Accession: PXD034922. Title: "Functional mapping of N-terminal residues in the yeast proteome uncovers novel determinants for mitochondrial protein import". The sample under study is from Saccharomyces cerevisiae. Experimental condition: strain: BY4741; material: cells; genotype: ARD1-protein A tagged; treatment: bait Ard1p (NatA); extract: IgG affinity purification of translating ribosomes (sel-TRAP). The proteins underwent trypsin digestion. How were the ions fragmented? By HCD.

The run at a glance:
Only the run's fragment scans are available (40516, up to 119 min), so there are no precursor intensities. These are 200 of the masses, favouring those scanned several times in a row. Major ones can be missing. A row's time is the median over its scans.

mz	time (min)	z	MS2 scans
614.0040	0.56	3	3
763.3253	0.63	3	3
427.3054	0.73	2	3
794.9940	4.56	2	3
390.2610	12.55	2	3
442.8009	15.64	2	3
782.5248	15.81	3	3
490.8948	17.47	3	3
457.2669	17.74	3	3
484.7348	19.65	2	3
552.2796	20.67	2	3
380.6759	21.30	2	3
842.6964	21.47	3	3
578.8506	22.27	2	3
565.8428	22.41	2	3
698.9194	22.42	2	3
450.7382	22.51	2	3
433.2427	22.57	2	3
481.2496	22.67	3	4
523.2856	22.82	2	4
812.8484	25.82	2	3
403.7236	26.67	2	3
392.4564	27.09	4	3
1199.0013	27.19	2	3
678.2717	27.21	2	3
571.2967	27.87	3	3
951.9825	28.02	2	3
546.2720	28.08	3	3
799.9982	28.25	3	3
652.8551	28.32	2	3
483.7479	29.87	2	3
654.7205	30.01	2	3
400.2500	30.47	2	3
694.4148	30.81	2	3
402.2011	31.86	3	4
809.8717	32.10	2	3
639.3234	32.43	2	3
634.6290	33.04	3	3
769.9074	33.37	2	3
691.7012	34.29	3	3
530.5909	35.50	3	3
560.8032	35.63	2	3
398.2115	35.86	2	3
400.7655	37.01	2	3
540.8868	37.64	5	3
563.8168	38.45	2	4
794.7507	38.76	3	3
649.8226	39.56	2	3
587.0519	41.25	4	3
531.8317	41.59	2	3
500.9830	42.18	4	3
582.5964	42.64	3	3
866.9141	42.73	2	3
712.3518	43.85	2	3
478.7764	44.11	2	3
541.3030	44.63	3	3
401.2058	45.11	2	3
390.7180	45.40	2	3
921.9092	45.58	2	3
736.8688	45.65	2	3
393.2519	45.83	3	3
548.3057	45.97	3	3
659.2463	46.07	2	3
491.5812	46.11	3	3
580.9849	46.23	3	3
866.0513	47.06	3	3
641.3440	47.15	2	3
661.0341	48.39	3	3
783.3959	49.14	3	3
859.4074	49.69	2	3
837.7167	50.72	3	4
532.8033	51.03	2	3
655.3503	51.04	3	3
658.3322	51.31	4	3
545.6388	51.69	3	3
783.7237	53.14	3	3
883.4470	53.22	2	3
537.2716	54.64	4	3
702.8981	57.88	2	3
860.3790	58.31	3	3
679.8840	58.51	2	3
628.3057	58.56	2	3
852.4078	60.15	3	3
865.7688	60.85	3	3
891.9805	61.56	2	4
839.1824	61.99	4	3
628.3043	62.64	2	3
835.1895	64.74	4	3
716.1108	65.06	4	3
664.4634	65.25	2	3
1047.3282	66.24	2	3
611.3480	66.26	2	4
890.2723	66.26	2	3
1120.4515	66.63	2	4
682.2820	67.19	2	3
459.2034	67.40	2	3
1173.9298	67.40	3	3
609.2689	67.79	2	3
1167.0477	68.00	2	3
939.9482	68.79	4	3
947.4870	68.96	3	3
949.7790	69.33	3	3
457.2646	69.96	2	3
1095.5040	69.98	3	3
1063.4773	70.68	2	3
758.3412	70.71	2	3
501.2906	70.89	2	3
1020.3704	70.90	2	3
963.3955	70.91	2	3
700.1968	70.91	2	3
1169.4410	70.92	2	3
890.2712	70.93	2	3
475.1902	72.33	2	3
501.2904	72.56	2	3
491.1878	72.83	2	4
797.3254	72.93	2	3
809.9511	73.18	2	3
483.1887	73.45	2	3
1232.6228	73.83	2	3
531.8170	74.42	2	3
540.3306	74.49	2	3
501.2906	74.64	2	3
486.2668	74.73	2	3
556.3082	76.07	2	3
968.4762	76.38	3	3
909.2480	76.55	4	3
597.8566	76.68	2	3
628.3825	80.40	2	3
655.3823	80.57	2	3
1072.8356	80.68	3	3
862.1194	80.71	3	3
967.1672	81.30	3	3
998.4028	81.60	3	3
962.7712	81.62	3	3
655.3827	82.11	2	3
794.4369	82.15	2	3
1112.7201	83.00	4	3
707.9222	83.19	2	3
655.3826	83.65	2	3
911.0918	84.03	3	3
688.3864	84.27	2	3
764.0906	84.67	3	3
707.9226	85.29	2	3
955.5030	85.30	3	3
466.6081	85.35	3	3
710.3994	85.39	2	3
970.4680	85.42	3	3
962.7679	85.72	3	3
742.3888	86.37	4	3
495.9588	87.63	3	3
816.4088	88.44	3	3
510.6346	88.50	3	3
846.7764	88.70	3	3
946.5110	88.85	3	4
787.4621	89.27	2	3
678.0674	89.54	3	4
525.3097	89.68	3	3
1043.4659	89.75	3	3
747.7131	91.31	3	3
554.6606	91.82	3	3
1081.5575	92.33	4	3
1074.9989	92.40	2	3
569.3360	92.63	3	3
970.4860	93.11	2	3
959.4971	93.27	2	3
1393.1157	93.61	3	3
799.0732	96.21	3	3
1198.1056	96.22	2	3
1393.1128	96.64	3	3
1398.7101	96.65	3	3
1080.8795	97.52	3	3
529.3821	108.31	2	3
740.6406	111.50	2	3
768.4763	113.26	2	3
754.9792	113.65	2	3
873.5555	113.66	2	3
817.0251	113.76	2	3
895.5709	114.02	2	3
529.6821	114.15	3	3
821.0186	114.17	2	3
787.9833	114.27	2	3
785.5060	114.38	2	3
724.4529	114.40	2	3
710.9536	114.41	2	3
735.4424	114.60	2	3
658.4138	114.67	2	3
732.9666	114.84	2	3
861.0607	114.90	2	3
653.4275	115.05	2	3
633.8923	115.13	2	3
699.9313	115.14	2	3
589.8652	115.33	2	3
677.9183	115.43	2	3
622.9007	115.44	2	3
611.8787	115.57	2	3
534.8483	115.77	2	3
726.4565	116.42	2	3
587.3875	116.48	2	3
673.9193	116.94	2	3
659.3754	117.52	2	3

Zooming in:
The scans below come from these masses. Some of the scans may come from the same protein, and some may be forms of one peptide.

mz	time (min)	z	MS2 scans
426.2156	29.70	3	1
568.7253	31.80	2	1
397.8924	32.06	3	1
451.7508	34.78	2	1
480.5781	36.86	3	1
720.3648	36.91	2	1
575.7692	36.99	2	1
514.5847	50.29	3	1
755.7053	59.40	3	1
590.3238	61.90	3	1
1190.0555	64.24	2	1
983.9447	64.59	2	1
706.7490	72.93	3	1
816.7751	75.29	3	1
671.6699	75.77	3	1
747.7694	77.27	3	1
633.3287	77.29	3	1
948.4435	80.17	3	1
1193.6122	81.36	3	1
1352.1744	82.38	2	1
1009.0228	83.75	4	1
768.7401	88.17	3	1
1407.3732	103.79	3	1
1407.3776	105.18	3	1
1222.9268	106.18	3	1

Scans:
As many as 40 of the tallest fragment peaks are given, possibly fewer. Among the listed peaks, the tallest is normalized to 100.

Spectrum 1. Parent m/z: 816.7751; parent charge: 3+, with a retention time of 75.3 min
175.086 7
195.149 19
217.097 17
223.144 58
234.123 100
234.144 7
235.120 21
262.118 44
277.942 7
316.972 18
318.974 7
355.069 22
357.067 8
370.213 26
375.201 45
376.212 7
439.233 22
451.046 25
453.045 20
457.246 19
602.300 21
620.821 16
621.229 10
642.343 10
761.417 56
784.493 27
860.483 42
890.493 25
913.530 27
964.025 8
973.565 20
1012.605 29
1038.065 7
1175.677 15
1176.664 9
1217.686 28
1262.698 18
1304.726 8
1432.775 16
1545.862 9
Best match: NFLFFPHLQSPFLVGQTQLSK
Estimated confidence: confident, 99%
Source protein: 60S ribosome subunit biogenesis protein NOP8 (NOP8, Q08287)
Fragment annotation:
y2+: 234.144
y7+: 761.417
y8+: 860.483
y9+: 973.565
y11+: 1217.686
y12+: 1304.726
y13+: 1432.775
y14+: 1545.862
y16++: 890.493
y17++: 964.025
b2+: 262.118
b3+: 375.201
a2+: 234.123
int. PH: 235.120

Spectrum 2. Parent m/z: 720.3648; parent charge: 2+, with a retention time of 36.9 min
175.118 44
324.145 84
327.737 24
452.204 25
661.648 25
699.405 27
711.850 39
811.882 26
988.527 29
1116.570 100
Best match: WHQQQMELALR
Estimated confidence: probable, 90%
Source protein: General negative regulator of transcription subunit 3 (NOT3, P06102)
Fragment annotation:
y1+: 175.118
y8+: 988.527
y9+: 1116.570
b2+: 324.145
b3+: 452.204
precursor-NH3++: 711.850

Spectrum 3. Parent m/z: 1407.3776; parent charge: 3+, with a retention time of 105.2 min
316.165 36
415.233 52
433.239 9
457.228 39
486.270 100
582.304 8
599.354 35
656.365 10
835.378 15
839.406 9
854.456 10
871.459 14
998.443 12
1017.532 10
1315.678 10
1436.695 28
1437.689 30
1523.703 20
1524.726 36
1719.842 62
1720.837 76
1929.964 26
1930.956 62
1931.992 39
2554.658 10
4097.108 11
Best match: (+26)-AAFVAIGNTYGFLTPNLWAEQPLPVSPLDIYSDEASAQK
Estimated confidence: possible, 40%
Source protein: Small ribosomal subunit protein uS5 (RPS2, P25443), if the peptide is right
Fragment annotation:
y4+: 433.239
y8+: 835.378
y9+: 998.443
y13+: 1436.695
y16+: 1719.842
y18+: 1929.964
b3+: 316.165
b4+: 415.233
b5+: 486.270
b6+: 599.354
b9+: 871.459
int. PNLWA: 582.304
y13+ 13C: 1437.689
y16+ 13C: 1720.837

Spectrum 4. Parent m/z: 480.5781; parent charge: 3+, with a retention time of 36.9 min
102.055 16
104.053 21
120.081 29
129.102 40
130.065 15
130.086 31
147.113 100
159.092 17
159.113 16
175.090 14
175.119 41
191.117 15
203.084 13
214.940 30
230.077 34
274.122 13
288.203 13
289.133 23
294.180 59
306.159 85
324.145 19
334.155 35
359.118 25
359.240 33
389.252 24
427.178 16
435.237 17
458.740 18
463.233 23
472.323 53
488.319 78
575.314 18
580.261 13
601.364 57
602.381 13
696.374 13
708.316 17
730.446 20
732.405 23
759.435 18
Best match: WHQQQMELALR
Estimated confidence: confident, 99%
Source protein: General negative regulator of transcription subunit 3 (NOT3, P06102)
Fragment annotation:
y1+: 175.119
y2+: 288.203
y3+: 359.240
y4+: 472.323
y5+: 601.364
y6+: 732.405
b2+: 324.145
b4+: 580.261
b5+: 708.316
Imm-E: 102.055
Imm-M: 104.053
Imm-W: 159.092
Likely co-fragmented peptide: DNEIVTIR/2 at m/z 480.26, with b2+ 230.077, b3+ 359.118, y3+ 389.252, y4+ 488.319, y6+ 730.446

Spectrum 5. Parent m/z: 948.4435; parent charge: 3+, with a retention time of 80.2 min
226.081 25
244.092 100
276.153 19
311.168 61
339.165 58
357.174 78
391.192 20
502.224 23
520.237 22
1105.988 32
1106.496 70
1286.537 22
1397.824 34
Best match: ENIYIPEMIFGHLLTSSNYDDDEK
Estimated confidence: probable, 90%
Source protein: DNA topoisomerase 2 (TOP2, P06786)
Fragment annotation:
y2+: 276.153
y11+: 1286.537
y19++: 1105.988
b2+: 244.092
b3+: 357.174
b4+: 520.237
b2-H2O+: 226.081
b3-H2O+: 339.165
b4-H2O+: 502.224
int. NIY: 391.192
y19++ 13C: 1106.496

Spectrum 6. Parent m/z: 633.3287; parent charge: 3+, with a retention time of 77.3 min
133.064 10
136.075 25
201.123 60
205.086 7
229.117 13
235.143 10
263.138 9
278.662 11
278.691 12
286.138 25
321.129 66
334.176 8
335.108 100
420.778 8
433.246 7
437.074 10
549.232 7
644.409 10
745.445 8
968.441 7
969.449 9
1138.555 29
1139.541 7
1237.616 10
Best match: DLGLYVVGLFDTYHASK
Estimated confidence: probable, 90%
Source protein: Exosome complex exonuclease RRP6 (RRP6, Q12149)
Fragment annotation:
y8+: 968.441
y10+: 1138.555
y11+: 1237.616
b2+: 229.117
b3+: 286.138
a2+: 201.123
int. GLY: 334.176
int. GLYV: 433.246
Imm-Y: 136.075
y8+ 13C: 969.449

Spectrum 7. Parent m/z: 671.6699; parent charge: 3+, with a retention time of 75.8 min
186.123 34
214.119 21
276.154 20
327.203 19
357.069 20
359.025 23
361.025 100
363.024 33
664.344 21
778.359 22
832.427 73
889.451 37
Best match: NVIFFVTDGMGPASLSMAR
Estimated confidence: probable, 90%
Source protein: Repressible alkaline phosphatase (PHO8, P11491)
Fragment annotation:
y6+: 664.344
y8+: 832.427
y9+: 889.451
b2+: 214.119
b3+: 327.203
a2+: 186.123

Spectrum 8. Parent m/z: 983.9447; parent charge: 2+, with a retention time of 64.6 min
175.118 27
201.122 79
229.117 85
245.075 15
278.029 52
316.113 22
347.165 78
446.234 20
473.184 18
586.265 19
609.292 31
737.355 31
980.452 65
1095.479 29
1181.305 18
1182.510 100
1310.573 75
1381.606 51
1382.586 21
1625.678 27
Best match: DLIDEAQSN(deam)GWQYVGDR
Estimated confidence: confident, 99%
Source protein: Repressible alkaline phosphatase (PHO8, P11491)
Fragment annotation:
y1+: 175.118
y3+: 347.165
y4+: 446.234
y5+: 609.292
y6+: 737.355
y8+: 980.452
y9+: 1095.479
y10+: 1182.510
y11+: 1310.573
y12+: 1381.606
y14+: 1625.678
b2+: 229.117
b5+: 586.265
a2+: 201.122
int. DE: 245.075
int. DEA: 316.113

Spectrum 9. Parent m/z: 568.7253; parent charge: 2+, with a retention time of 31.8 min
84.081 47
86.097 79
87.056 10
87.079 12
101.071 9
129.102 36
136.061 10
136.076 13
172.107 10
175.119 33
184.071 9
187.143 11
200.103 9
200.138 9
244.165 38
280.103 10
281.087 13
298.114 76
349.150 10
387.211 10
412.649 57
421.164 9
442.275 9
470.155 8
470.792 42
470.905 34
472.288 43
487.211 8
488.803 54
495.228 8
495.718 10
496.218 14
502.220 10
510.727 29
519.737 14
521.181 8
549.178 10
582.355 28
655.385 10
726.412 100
Best match: not identified

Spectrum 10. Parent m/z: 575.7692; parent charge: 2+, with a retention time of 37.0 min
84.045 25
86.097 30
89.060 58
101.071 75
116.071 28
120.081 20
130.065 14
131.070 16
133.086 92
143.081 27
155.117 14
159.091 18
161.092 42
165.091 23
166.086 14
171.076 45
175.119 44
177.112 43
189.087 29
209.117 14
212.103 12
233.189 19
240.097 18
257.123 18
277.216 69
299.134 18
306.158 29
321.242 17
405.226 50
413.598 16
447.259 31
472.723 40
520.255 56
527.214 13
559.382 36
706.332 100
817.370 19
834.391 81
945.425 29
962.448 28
Best match: STQQWDVMR
Estimated confidence: confident, 99%
Source protein: General negative regulator of transcription subunit 3 (NOT3, P06102)
Fragment annotation:
y1+: 175.119
y2+: 306.158
y3+: 405.226
y4+: 520.255
y5+: 706.332
y6+: 834.391
y7+: 962.448
b2+: 189.087
y6-NH3+: 817.370
y7-NH3+: 945.425
y7-H2O++: 472.723
b2-H2O+: 171.076
b3-H2O+: 299.134
a2+: 161.092
int. QQ: 257.123
Imm-Q-NH3: 84.045
Imm-Q: 101.071
Imm-W: 159.091

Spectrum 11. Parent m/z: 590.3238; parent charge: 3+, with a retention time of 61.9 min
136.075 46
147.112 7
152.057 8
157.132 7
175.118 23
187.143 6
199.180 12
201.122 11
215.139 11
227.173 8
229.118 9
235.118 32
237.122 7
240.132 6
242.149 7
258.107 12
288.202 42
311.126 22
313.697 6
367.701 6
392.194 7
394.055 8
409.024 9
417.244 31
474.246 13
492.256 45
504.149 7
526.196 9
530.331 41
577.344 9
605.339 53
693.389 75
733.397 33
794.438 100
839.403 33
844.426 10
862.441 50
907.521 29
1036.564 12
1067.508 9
Best match: HPGTVIQELTYLELR
Estimated confidence: confident, 99%
Source protein: General negative regulator of transcription subunit 2 (CDC36, P06100)
Fragment annotation:
y1+: 175.118
y2+: 288.202
y3+: 417.244
y4+: 530.331
y5+: 693.389
y6+: 794.438
y7+: 907.521
y8+: 1036.564
b2+: 235.118
b5+: 492.256
b6+: 605.339
b7+: 733.397
b8+: 862.441
b5-H2O+: 474.246
b8-H2O+: 844.426
a6+: 577.344
int. LT-CO: 187.143
int. TV: 201.122
int. LT: 215.139
int. IQ: 242.149
int. QE: 258.107
Imm-Y: 136.075

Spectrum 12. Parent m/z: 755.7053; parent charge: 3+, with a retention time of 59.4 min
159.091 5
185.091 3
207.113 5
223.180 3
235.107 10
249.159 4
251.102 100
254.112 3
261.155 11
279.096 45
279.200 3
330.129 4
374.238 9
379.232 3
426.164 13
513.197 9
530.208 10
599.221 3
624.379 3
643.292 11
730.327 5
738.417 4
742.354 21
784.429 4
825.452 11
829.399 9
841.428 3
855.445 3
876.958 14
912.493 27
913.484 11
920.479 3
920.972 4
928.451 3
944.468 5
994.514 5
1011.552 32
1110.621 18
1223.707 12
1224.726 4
Best match: DYFSPSSEELVVSSNHLLNK
Estimated confidence: confident, 99%
Source protein: Dolichyl-diphosphooligosaccharide--protein glycosyltransferase subunit WBP1 (WBP1, P33767)
Fragment annotation:
y2+: 261.155
y3+: 374.238
y5+: 624.379
y6+: 738.417
y7+: 825.452
y8+: 912.493
y9+: 1011.552
y10+: 1110.621
y11+: 1223.707
y16++: 876.958
y17++: 920.479
b2+: 279.096
b3+: 426.164
b4+: 513.197
y9-NH3+: 994.514
a2+: 251.102
int. SP: 185.091
int. FS-CO: 207.113
int. FS: 235.107
int. PSSEE: 530.208
int. PSSEEL: 643.292
y17++ 13C: 920.972

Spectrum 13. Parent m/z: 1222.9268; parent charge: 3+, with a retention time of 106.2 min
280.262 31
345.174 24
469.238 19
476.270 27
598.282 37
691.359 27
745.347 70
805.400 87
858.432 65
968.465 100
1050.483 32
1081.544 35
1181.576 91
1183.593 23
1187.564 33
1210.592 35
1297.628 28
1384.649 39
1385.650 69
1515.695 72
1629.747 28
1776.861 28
Best match: EFVSDFETLLLPSGVQEFIMSSELYNSQIESK
Estimated confidence: probable, 90%
Source protein: General negative regulator of transcription subunit 3 (NOT3, P06102)
Fragment annotation:
y4+: 476.270
y6+: 691.359
y7+: 805.400
y8+: 968.465
y9+: 1081.544
y10+: 1210.592
y11+: 1297.628
y12+: 1384.649
y13+: 1515.695
b10+: 1181.576
y3-H2O+: 345.174
b9-H2O+: 1050.483
int. PSGVQ: 469.238
int. PSGVQE: 598.282

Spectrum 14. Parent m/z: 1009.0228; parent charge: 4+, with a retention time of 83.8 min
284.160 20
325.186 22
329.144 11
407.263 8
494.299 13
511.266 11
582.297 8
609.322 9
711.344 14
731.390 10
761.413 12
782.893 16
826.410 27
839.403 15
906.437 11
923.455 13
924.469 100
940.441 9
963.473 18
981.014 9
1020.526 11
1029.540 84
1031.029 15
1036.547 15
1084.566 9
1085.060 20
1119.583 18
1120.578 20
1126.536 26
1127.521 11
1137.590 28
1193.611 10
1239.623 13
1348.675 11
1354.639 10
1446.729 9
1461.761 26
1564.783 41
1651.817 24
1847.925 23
Best match: VAIGNTYGFLTPNLWAEQPLPVSPLDIYSDEASAQKK
Estimated confidence: probable, 90%
Source protein: Small ribosomal subunit protein uS5 (RPS2, P25443)
Fragment annotation:
y7+: 761.413
y9+: 963.473
y10+: 1126.536
y11+: 1239.623
y12+: 1354.639
y14+: 1564.783
y14++: 782.893
y15+: 1651.817
y15++: 826.410
y17++: 924.469
y18++: 981.014
y19++: 1029.540
y22++: 1193.611
b9+: 923.455
b10+: 1036.547
b11+: 1137.590
b13+: 1348.675
b14+: 1461.761
b17+: 1847.925
y19-H2O++: 1020.526
y20-H2O++: 1084.566
y20-NH3++: 1085.060
b9-NH3+: 906.437
b11-H2O+: 1119.583
int. PVS: 284.160
int. PNL: 325.186
int. AEQ: 329.144
int. PLPV: 407.263
int. PLPVS: 494.299
int. PNLW: 511.266
int. PVSPLD: 609.322
int. PNLWAE: 711.344
b11-H2O+ 13C: 1120.578

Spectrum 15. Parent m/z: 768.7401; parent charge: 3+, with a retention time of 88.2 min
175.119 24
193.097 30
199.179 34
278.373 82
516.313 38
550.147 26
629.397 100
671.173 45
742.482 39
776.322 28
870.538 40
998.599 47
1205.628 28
Best match: GYDNQVIMNASLQQLIEVLR
Estimated confidence: probable, 90%
Source protein: Acetyl-CoA carboxylase (ACC1, Q00955)
Fragment annotation:
y1+: 175.119
y4+: 516.313
y5+: 629.397
y6+: 742.482
y7+: 870.538
y8+: 998.599
a2+: 193.097

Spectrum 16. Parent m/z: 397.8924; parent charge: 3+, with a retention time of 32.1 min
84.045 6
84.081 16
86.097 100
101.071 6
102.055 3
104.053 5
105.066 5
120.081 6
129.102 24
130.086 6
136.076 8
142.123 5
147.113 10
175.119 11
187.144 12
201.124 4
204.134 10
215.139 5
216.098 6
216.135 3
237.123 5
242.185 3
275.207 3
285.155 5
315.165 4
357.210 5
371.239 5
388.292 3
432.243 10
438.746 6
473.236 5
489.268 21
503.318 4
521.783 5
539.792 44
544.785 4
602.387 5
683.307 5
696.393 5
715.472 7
Best match: ITTYWRPVR
Estimated confidence: confident, 99%
Source protein: Tricalbin-1 (TCB1, Q12466)
Fragment annotation:
y1+: 175.119
y3+: 371.239
y5++: 357.210
y6++: 438.746
y7++: 489.268
y8++: 539.792
b2+: 215.139
y5-NH3+: 696.393
a2+: 187.144
Imm-L/I: 86.097
Imm-Y: 136.076

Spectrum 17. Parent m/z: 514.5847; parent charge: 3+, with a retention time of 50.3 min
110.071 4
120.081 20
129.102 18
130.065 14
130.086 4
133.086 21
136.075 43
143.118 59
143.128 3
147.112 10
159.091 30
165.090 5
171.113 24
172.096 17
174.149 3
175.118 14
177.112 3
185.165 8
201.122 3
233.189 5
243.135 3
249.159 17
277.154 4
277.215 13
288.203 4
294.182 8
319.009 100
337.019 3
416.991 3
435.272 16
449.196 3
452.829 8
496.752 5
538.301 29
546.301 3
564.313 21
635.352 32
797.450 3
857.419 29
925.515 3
Best match: NKYEEGWAEFIR
Estimated confidence: probable, 90%
Source protein: Pre-rRNA-processing protein ESF2 (ESF2, P53743)
Fragment annotation:
y1+: 175.118
y2+: 288.203
y3+: 435.272
y4+: 564.313
y5+: 635.352
y4-H2O+: 546.301
Imm-F: 120.081
Imm-Y: 136.075
Imm-W: 159.091

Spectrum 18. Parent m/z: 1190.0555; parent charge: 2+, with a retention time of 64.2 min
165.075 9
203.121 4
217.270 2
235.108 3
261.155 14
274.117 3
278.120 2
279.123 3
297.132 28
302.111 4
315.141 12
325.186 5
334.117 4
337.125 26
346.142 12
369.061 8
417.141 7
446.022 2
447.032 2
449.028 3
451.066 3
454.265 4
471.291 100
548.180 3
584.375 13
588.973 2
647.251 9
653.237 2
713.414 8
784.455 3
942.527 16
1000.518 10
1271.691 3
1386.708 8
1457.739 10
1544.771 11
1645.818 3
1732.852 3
Best match: VMDWDSTSADDTIGTAEIPLNK
Estimated confidence: confident, 99%
Source protein: Tricalbin-1 (TCB1, Q12466)
Fragment annotation:
y2+: 261.155
y4+: 471.291
y5+: 584.375
y6+: 713.414
y7+: 784.455
y9+: 942.527
y12+: 1271.691
y13+: 1386.708
y14+: 1457.739
y15+: 1544.771
y16+: 1645.818
y17+: 1732.852
b3+: 346.142
b5+: 647.251
y4-NH3+: 454.265
a2+: 203.121
int. DW-CO: 274.117
int. DW: 302.111
int. PLN: 325.186
int. DWD: 417.141
int. MDWD: 548.180

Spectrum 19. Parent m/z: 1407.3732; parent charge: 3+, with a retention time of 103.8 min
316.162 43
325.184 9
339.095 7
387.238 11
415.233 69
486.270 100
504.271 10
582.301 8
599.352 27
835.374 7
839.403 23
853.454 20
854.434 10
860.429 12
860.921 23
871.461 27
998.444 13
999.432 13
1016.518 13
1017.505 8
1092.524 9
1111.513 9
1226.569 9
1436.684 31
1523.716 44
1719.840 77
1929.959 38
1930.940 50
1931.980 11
Best match: (+26)-AAFVAIGNTYGFLTPNLWAEQPLPVSPLDIYSDEASAQK
Estimated confidence: possible, 40%
Source protein: Small ribosomal subunit protein uS5 (RPS2, P25443), if the peptide is right
Fragment annotation:
y5+: 504.271
y8+: 835.374
y9+: 998.444
y10+: 1111.513
y11+: 1226.569
y13+: 1436.684
y14+: 1523.716
y16+: 1719.840
y16++: 860.429
y18+: 1929.959
b3+: 316.162
b4+: 415.233
b5+: 486.270
b6+: 599.352
b9+: 871.461
b9-H2O+: 853.454
b9-NH3+: 854.434
b10-H2O+: 1016.518
b10-NH3+: 1017.505
a4+: 387.238
int. PNL: 325.184
int. PNLWA: 582.301

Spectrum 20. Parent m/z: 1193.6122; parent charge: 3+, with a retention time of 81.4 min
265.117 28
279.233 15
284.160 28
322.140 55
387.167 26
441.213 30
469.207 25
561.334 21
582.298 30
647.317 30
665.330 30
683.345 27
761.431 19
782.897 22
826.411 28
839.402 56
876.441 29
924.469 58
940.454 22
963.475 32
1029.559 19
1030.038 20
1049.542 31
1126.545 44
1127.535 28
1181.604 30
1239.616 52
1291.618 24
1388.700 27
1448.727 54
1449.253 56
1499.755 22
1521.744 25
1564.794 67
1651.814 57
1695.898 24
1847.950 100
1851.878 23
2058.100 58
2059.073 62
Relative to scan 14, this peptide measures about 454.25 Da lighter. Recurring here: that scan's y10+, y11+, y14+, y14++, y15+, y15++, y17++ and y19++. Moved by the same mass: scan 14's b9+ to 469.207 (b4+ here), b10+ to 582.298 (b5+ here), b11+ to 683.345 (b6+ here).
Best match: TYGFLTPNLWAEQPLPVSPLDIYSDEASAQKK
Estimated confidence: probable, 90%
Source protein: Small ribosomal subunit protein uS5 (RPS2, P25443)
Fragment annotation:
y5+: 561.334
y8+: 876.441
y9+: 963.475
y10+: 1126.545
y11+: 1239.616
y14+: 1564.794
y14++: 782.897
y15+: 1651.814
y15++: 826.411
y17+: 1847.950
y17++: 924.469
y19+: 2058.100
y19++: 1029.559
y26++: 1448.727
b2+: 265.117
b3+: 322.140
b4+: 469.207
b5+: 582.298
b6+: 683.345
b13+: 1521.744
b6-H2O+: 665.330
a4+: 441.213
int. PVS: 284.160
int. WAE: 387.167

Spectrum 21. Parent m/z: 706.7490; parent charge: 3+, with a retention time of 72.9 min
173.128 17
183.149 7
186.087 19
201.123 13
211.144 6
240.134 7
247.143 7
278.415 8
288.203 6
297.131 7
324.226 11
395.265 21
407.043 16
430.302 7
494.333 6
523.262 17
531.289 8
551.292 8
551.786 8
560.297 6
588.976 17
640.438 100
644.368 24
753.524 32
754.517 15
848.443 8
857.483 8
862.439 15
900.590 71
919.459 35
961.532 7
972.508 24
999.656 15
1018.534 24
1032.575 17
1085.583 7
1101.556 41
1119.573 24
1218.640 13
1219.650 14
Best match: ANVTHPELGVTVFLPILAVK
Estimated confidence: confident, 99%
Source protein: Ribosome biogenesis protein NSA2 (NSA2, P40078)
Fragment annotation:
y4+: 430.302
y6+: 640.438
y7+: 753.524
y8+: 900.590
y9+: 999.656
b2+: 186.087
b5+: 523.262
b8+: 862.439
b9+: 919.459
b10+: 1018.534
b11+: 1119.573
b11++: 560.297
b12+: 1218.640
b11-H2O+: 1101.556
b11-H2O++: 551.292
int. VT-CO: 173.128
int. LP-CO: 183.149
int. VT: 201.123
int. LP: 211.144
int. VF: 247.143
int. LPI: 324.226
int. PILA: 395.265
int. PILAV: 494.333
b12+ 13C: 1219.650

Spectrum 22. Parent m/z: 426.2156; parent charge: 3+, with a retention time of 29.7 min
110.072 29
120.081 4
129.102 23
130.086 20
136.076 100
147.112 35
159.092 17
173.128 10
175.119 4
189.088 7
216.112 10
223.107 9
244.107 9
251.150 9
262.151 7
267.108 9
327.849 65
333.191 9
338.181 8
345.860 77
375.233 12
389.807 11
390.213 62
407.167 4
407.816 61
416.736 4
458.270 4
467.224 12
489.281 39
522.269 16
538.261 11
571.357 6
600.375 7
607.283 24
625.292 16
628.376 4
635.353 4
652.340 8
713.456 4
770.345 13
Best match: SIHEASYVGWK
Estimated confidence: confident, 99%
Source protein: Tricalbin-1 (TCB1, Q12466)
Fragment annotation:
y1+: 147.112
y2+: 333.191
y3+: 390.213
y4+: 489.281
y5+: 652.340
b3+: 338.181
b4+: 467.224
b5+: 538.261
b6+: 625.292
y1-H2O+: 129.102
y1-NH3+: 130.086
b6-H2O+: 607.283
b7-H2O+: 770.345
a2+: 173.128
int. GW-CO: 216.112
int. GW: 244.107
int. IH: 251.150
int. HE: 267.108
Imm-H: 110.072
Imm-Y: 136.076
Imm-W: 159.092

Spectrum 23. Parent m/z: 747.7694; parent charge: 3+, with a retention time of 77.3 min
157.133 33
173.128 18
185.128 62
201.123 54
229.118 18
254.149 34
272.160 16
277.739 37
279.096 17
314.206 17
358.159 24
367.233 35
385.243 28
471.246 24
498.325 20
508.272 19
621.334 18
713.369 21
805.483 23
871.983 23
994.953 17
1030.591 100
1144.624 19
Best match: ALSLIIDELKNPQLAIDFVK with an M+1 precursor
Estimated confidence: probable, 90%
Source protein: Vacuolar protein sorting-associated protein 41 (VPS41, P38959)
Fragment annotation:
y4+: 508.272
y7+: 805.483
y9+: 1030.591
y10+: 1144.624
y15++: 871.983
b2+: 185.128
b3+: 272.160
b4+: 385.243
b5+: 498.325
b3-H2O+: 254.149
b4-H2O+: 367.233
a2+: 157.133
int. LS-CO: 173.128
int. LS: 201.123
int. ID: 229.118
int. LSL: 314.206
int. IDE: 358.159
int. IIDE: 471.246

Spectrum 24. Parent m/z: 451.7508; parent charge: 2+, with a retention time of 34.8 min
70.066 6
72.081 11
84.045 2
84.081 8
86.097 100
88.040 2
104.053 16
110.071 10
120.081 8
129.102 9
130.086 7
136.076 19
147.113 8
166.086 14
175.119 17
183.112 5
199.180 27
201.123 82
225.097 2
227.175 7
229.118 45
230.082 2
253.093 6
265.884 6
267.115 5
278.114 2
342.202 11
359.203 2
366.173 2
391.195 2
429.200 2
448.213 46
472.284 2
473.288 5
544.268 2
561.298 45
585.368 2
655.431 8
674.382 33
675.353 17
Best match: DIIIGSER
Estimated confidence: confident, 99%
Source protein: General negative regulator of transcription subunit 3 (NOT3, P06102)
Fragment annotation:
y1+: 175.119
y3+: 391.195
y4+: 448.213
y5+: 561.298
y6+: 674.382
b2+: 229.118
b3+: 342.202
y5-NH3+: 544.268
a1+: 88.040
a2+: 201.123
int. II-CO: 199.180
int. II: 227.175
Imm-E-H2O: 84.045
Imm-L/I: 86.097

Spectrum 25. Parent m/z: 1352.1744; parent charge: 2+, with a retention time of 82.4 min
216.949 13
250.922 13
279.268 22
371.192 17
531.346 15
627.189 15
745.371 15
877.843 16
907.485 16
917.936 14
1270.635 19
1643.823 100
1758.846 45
Best match: TSSILNESIDPYLSFEFNDISIAK
Estimated confidence: probable, 90%
Source protein: Tricalbin-1 (TCB1, Q12466)
Fragment annotation:
y5+: 531.346
y8+: 907.485
y11+: 1270.635
y14+: 1643.823
y15+: 1758.846
b7+: 745.371
b4-H2O+: 371.192

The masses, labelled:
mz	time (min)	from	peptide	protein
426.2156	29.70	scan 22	SIHEASYVGWK	TCB1
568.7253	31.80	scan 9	not assigned	-
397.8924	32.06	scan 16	ITTYWRPVR	TCB1
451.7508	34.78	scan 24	DIIIGSER	NOT3
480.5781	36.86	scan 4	WHQQQMELALR	NOT3
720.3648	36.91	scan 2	WHQQQMELALR	NOT3
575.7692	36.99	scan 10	STQQWDVMR	NOT3
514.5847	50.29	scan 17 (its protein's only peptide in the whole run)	NKYEEGWAEFIR	ESF2 (rests on one peptide)
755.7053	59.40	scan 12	DYFSPSSEELVVSSNHLLNK	WBP1
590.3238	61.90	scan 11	HPGTVIQELTYLELR	CDC36
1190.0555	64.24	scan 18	VMDWDSTSADDTIGTAEIPLNK	TCB1
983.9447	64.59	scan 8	DLIDEAQSN(deam)GWQYVGDR	PHO8
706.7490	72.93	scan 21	ANVTHPELGVTVFLPILAVK	NSA2
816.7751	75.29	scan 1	NFLFFPHLQSPFLVGQTQLSK	NOP8
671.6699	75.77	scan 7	NVIFFVTDGMGPASLSMAR	PHO8
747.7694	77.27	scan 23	ALSLIIDELKNPQLAIDFVK with an M+1 precursor	VPS41
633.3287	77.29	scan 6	DLGLYVVGLFDTYHASK	RRP6
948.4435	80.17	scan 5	ENIYIPEMIFGHLLTSSNYDDDEK	TOP2
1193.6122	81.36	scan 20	TYGFLTPNLWAEQPLPVSPLDIYSDEASAQKK	RPS2
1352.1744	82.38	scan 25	TSSILNESIDPYLSFEFNDISIAK	TCB1
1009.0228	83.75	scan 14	VAIGNTYGFLTPNLWAEQPLPVSPLDIYSDEASAQKK	RPS2
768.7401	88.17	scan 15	GYDNQVIMNASLQQLIEVLR	ACC1
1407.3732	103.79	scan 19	(+26)-AAFVAIGNTYGFLTPNLWAEQPLPVSPLDIYSDEASAQK (only a guess)	RPS2, if the peptide is right
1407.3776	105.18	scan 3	(+26)-AAFVAIGNTYGFLTPNLWAEQPLPVSPLDIYSDEASAQK (only a guess)	RPS2, if the peptide is right
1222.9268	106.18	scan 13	EFVSDFETLLLPSGVQEFIMSSELYNSQIESK	NOT3

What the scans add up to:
- Scans 2, 4, 10, 13 and 24: 4 peptides of General negative regulator of transcription subunit 3 (NOT3, P06102). These scans cover residues 179-189, 600-631, 664-672 and 677-684 of its 836 residues.
- Scans 7 and 8: 2 peptides of Repressible alkaline phosphatase (PHO8, P11491). These scans cover residues 68-86 and 239-255 of its 566 residues.
- Scans 14 and 20: 2 peptides of Small ribosomal subunit protein uS5 (RPS2, P25443). These scans cover residues 216-252 of its 254 residues. Scans 3 and 19 may belong here too.
- Scans 16, 18, 22 and 25: 4 peptides of Tricalbin-1 (TCB1, Q12466). These scans cover residues 59-69, 401-424, 635-643 and 1062-1083 of its 1186 residues.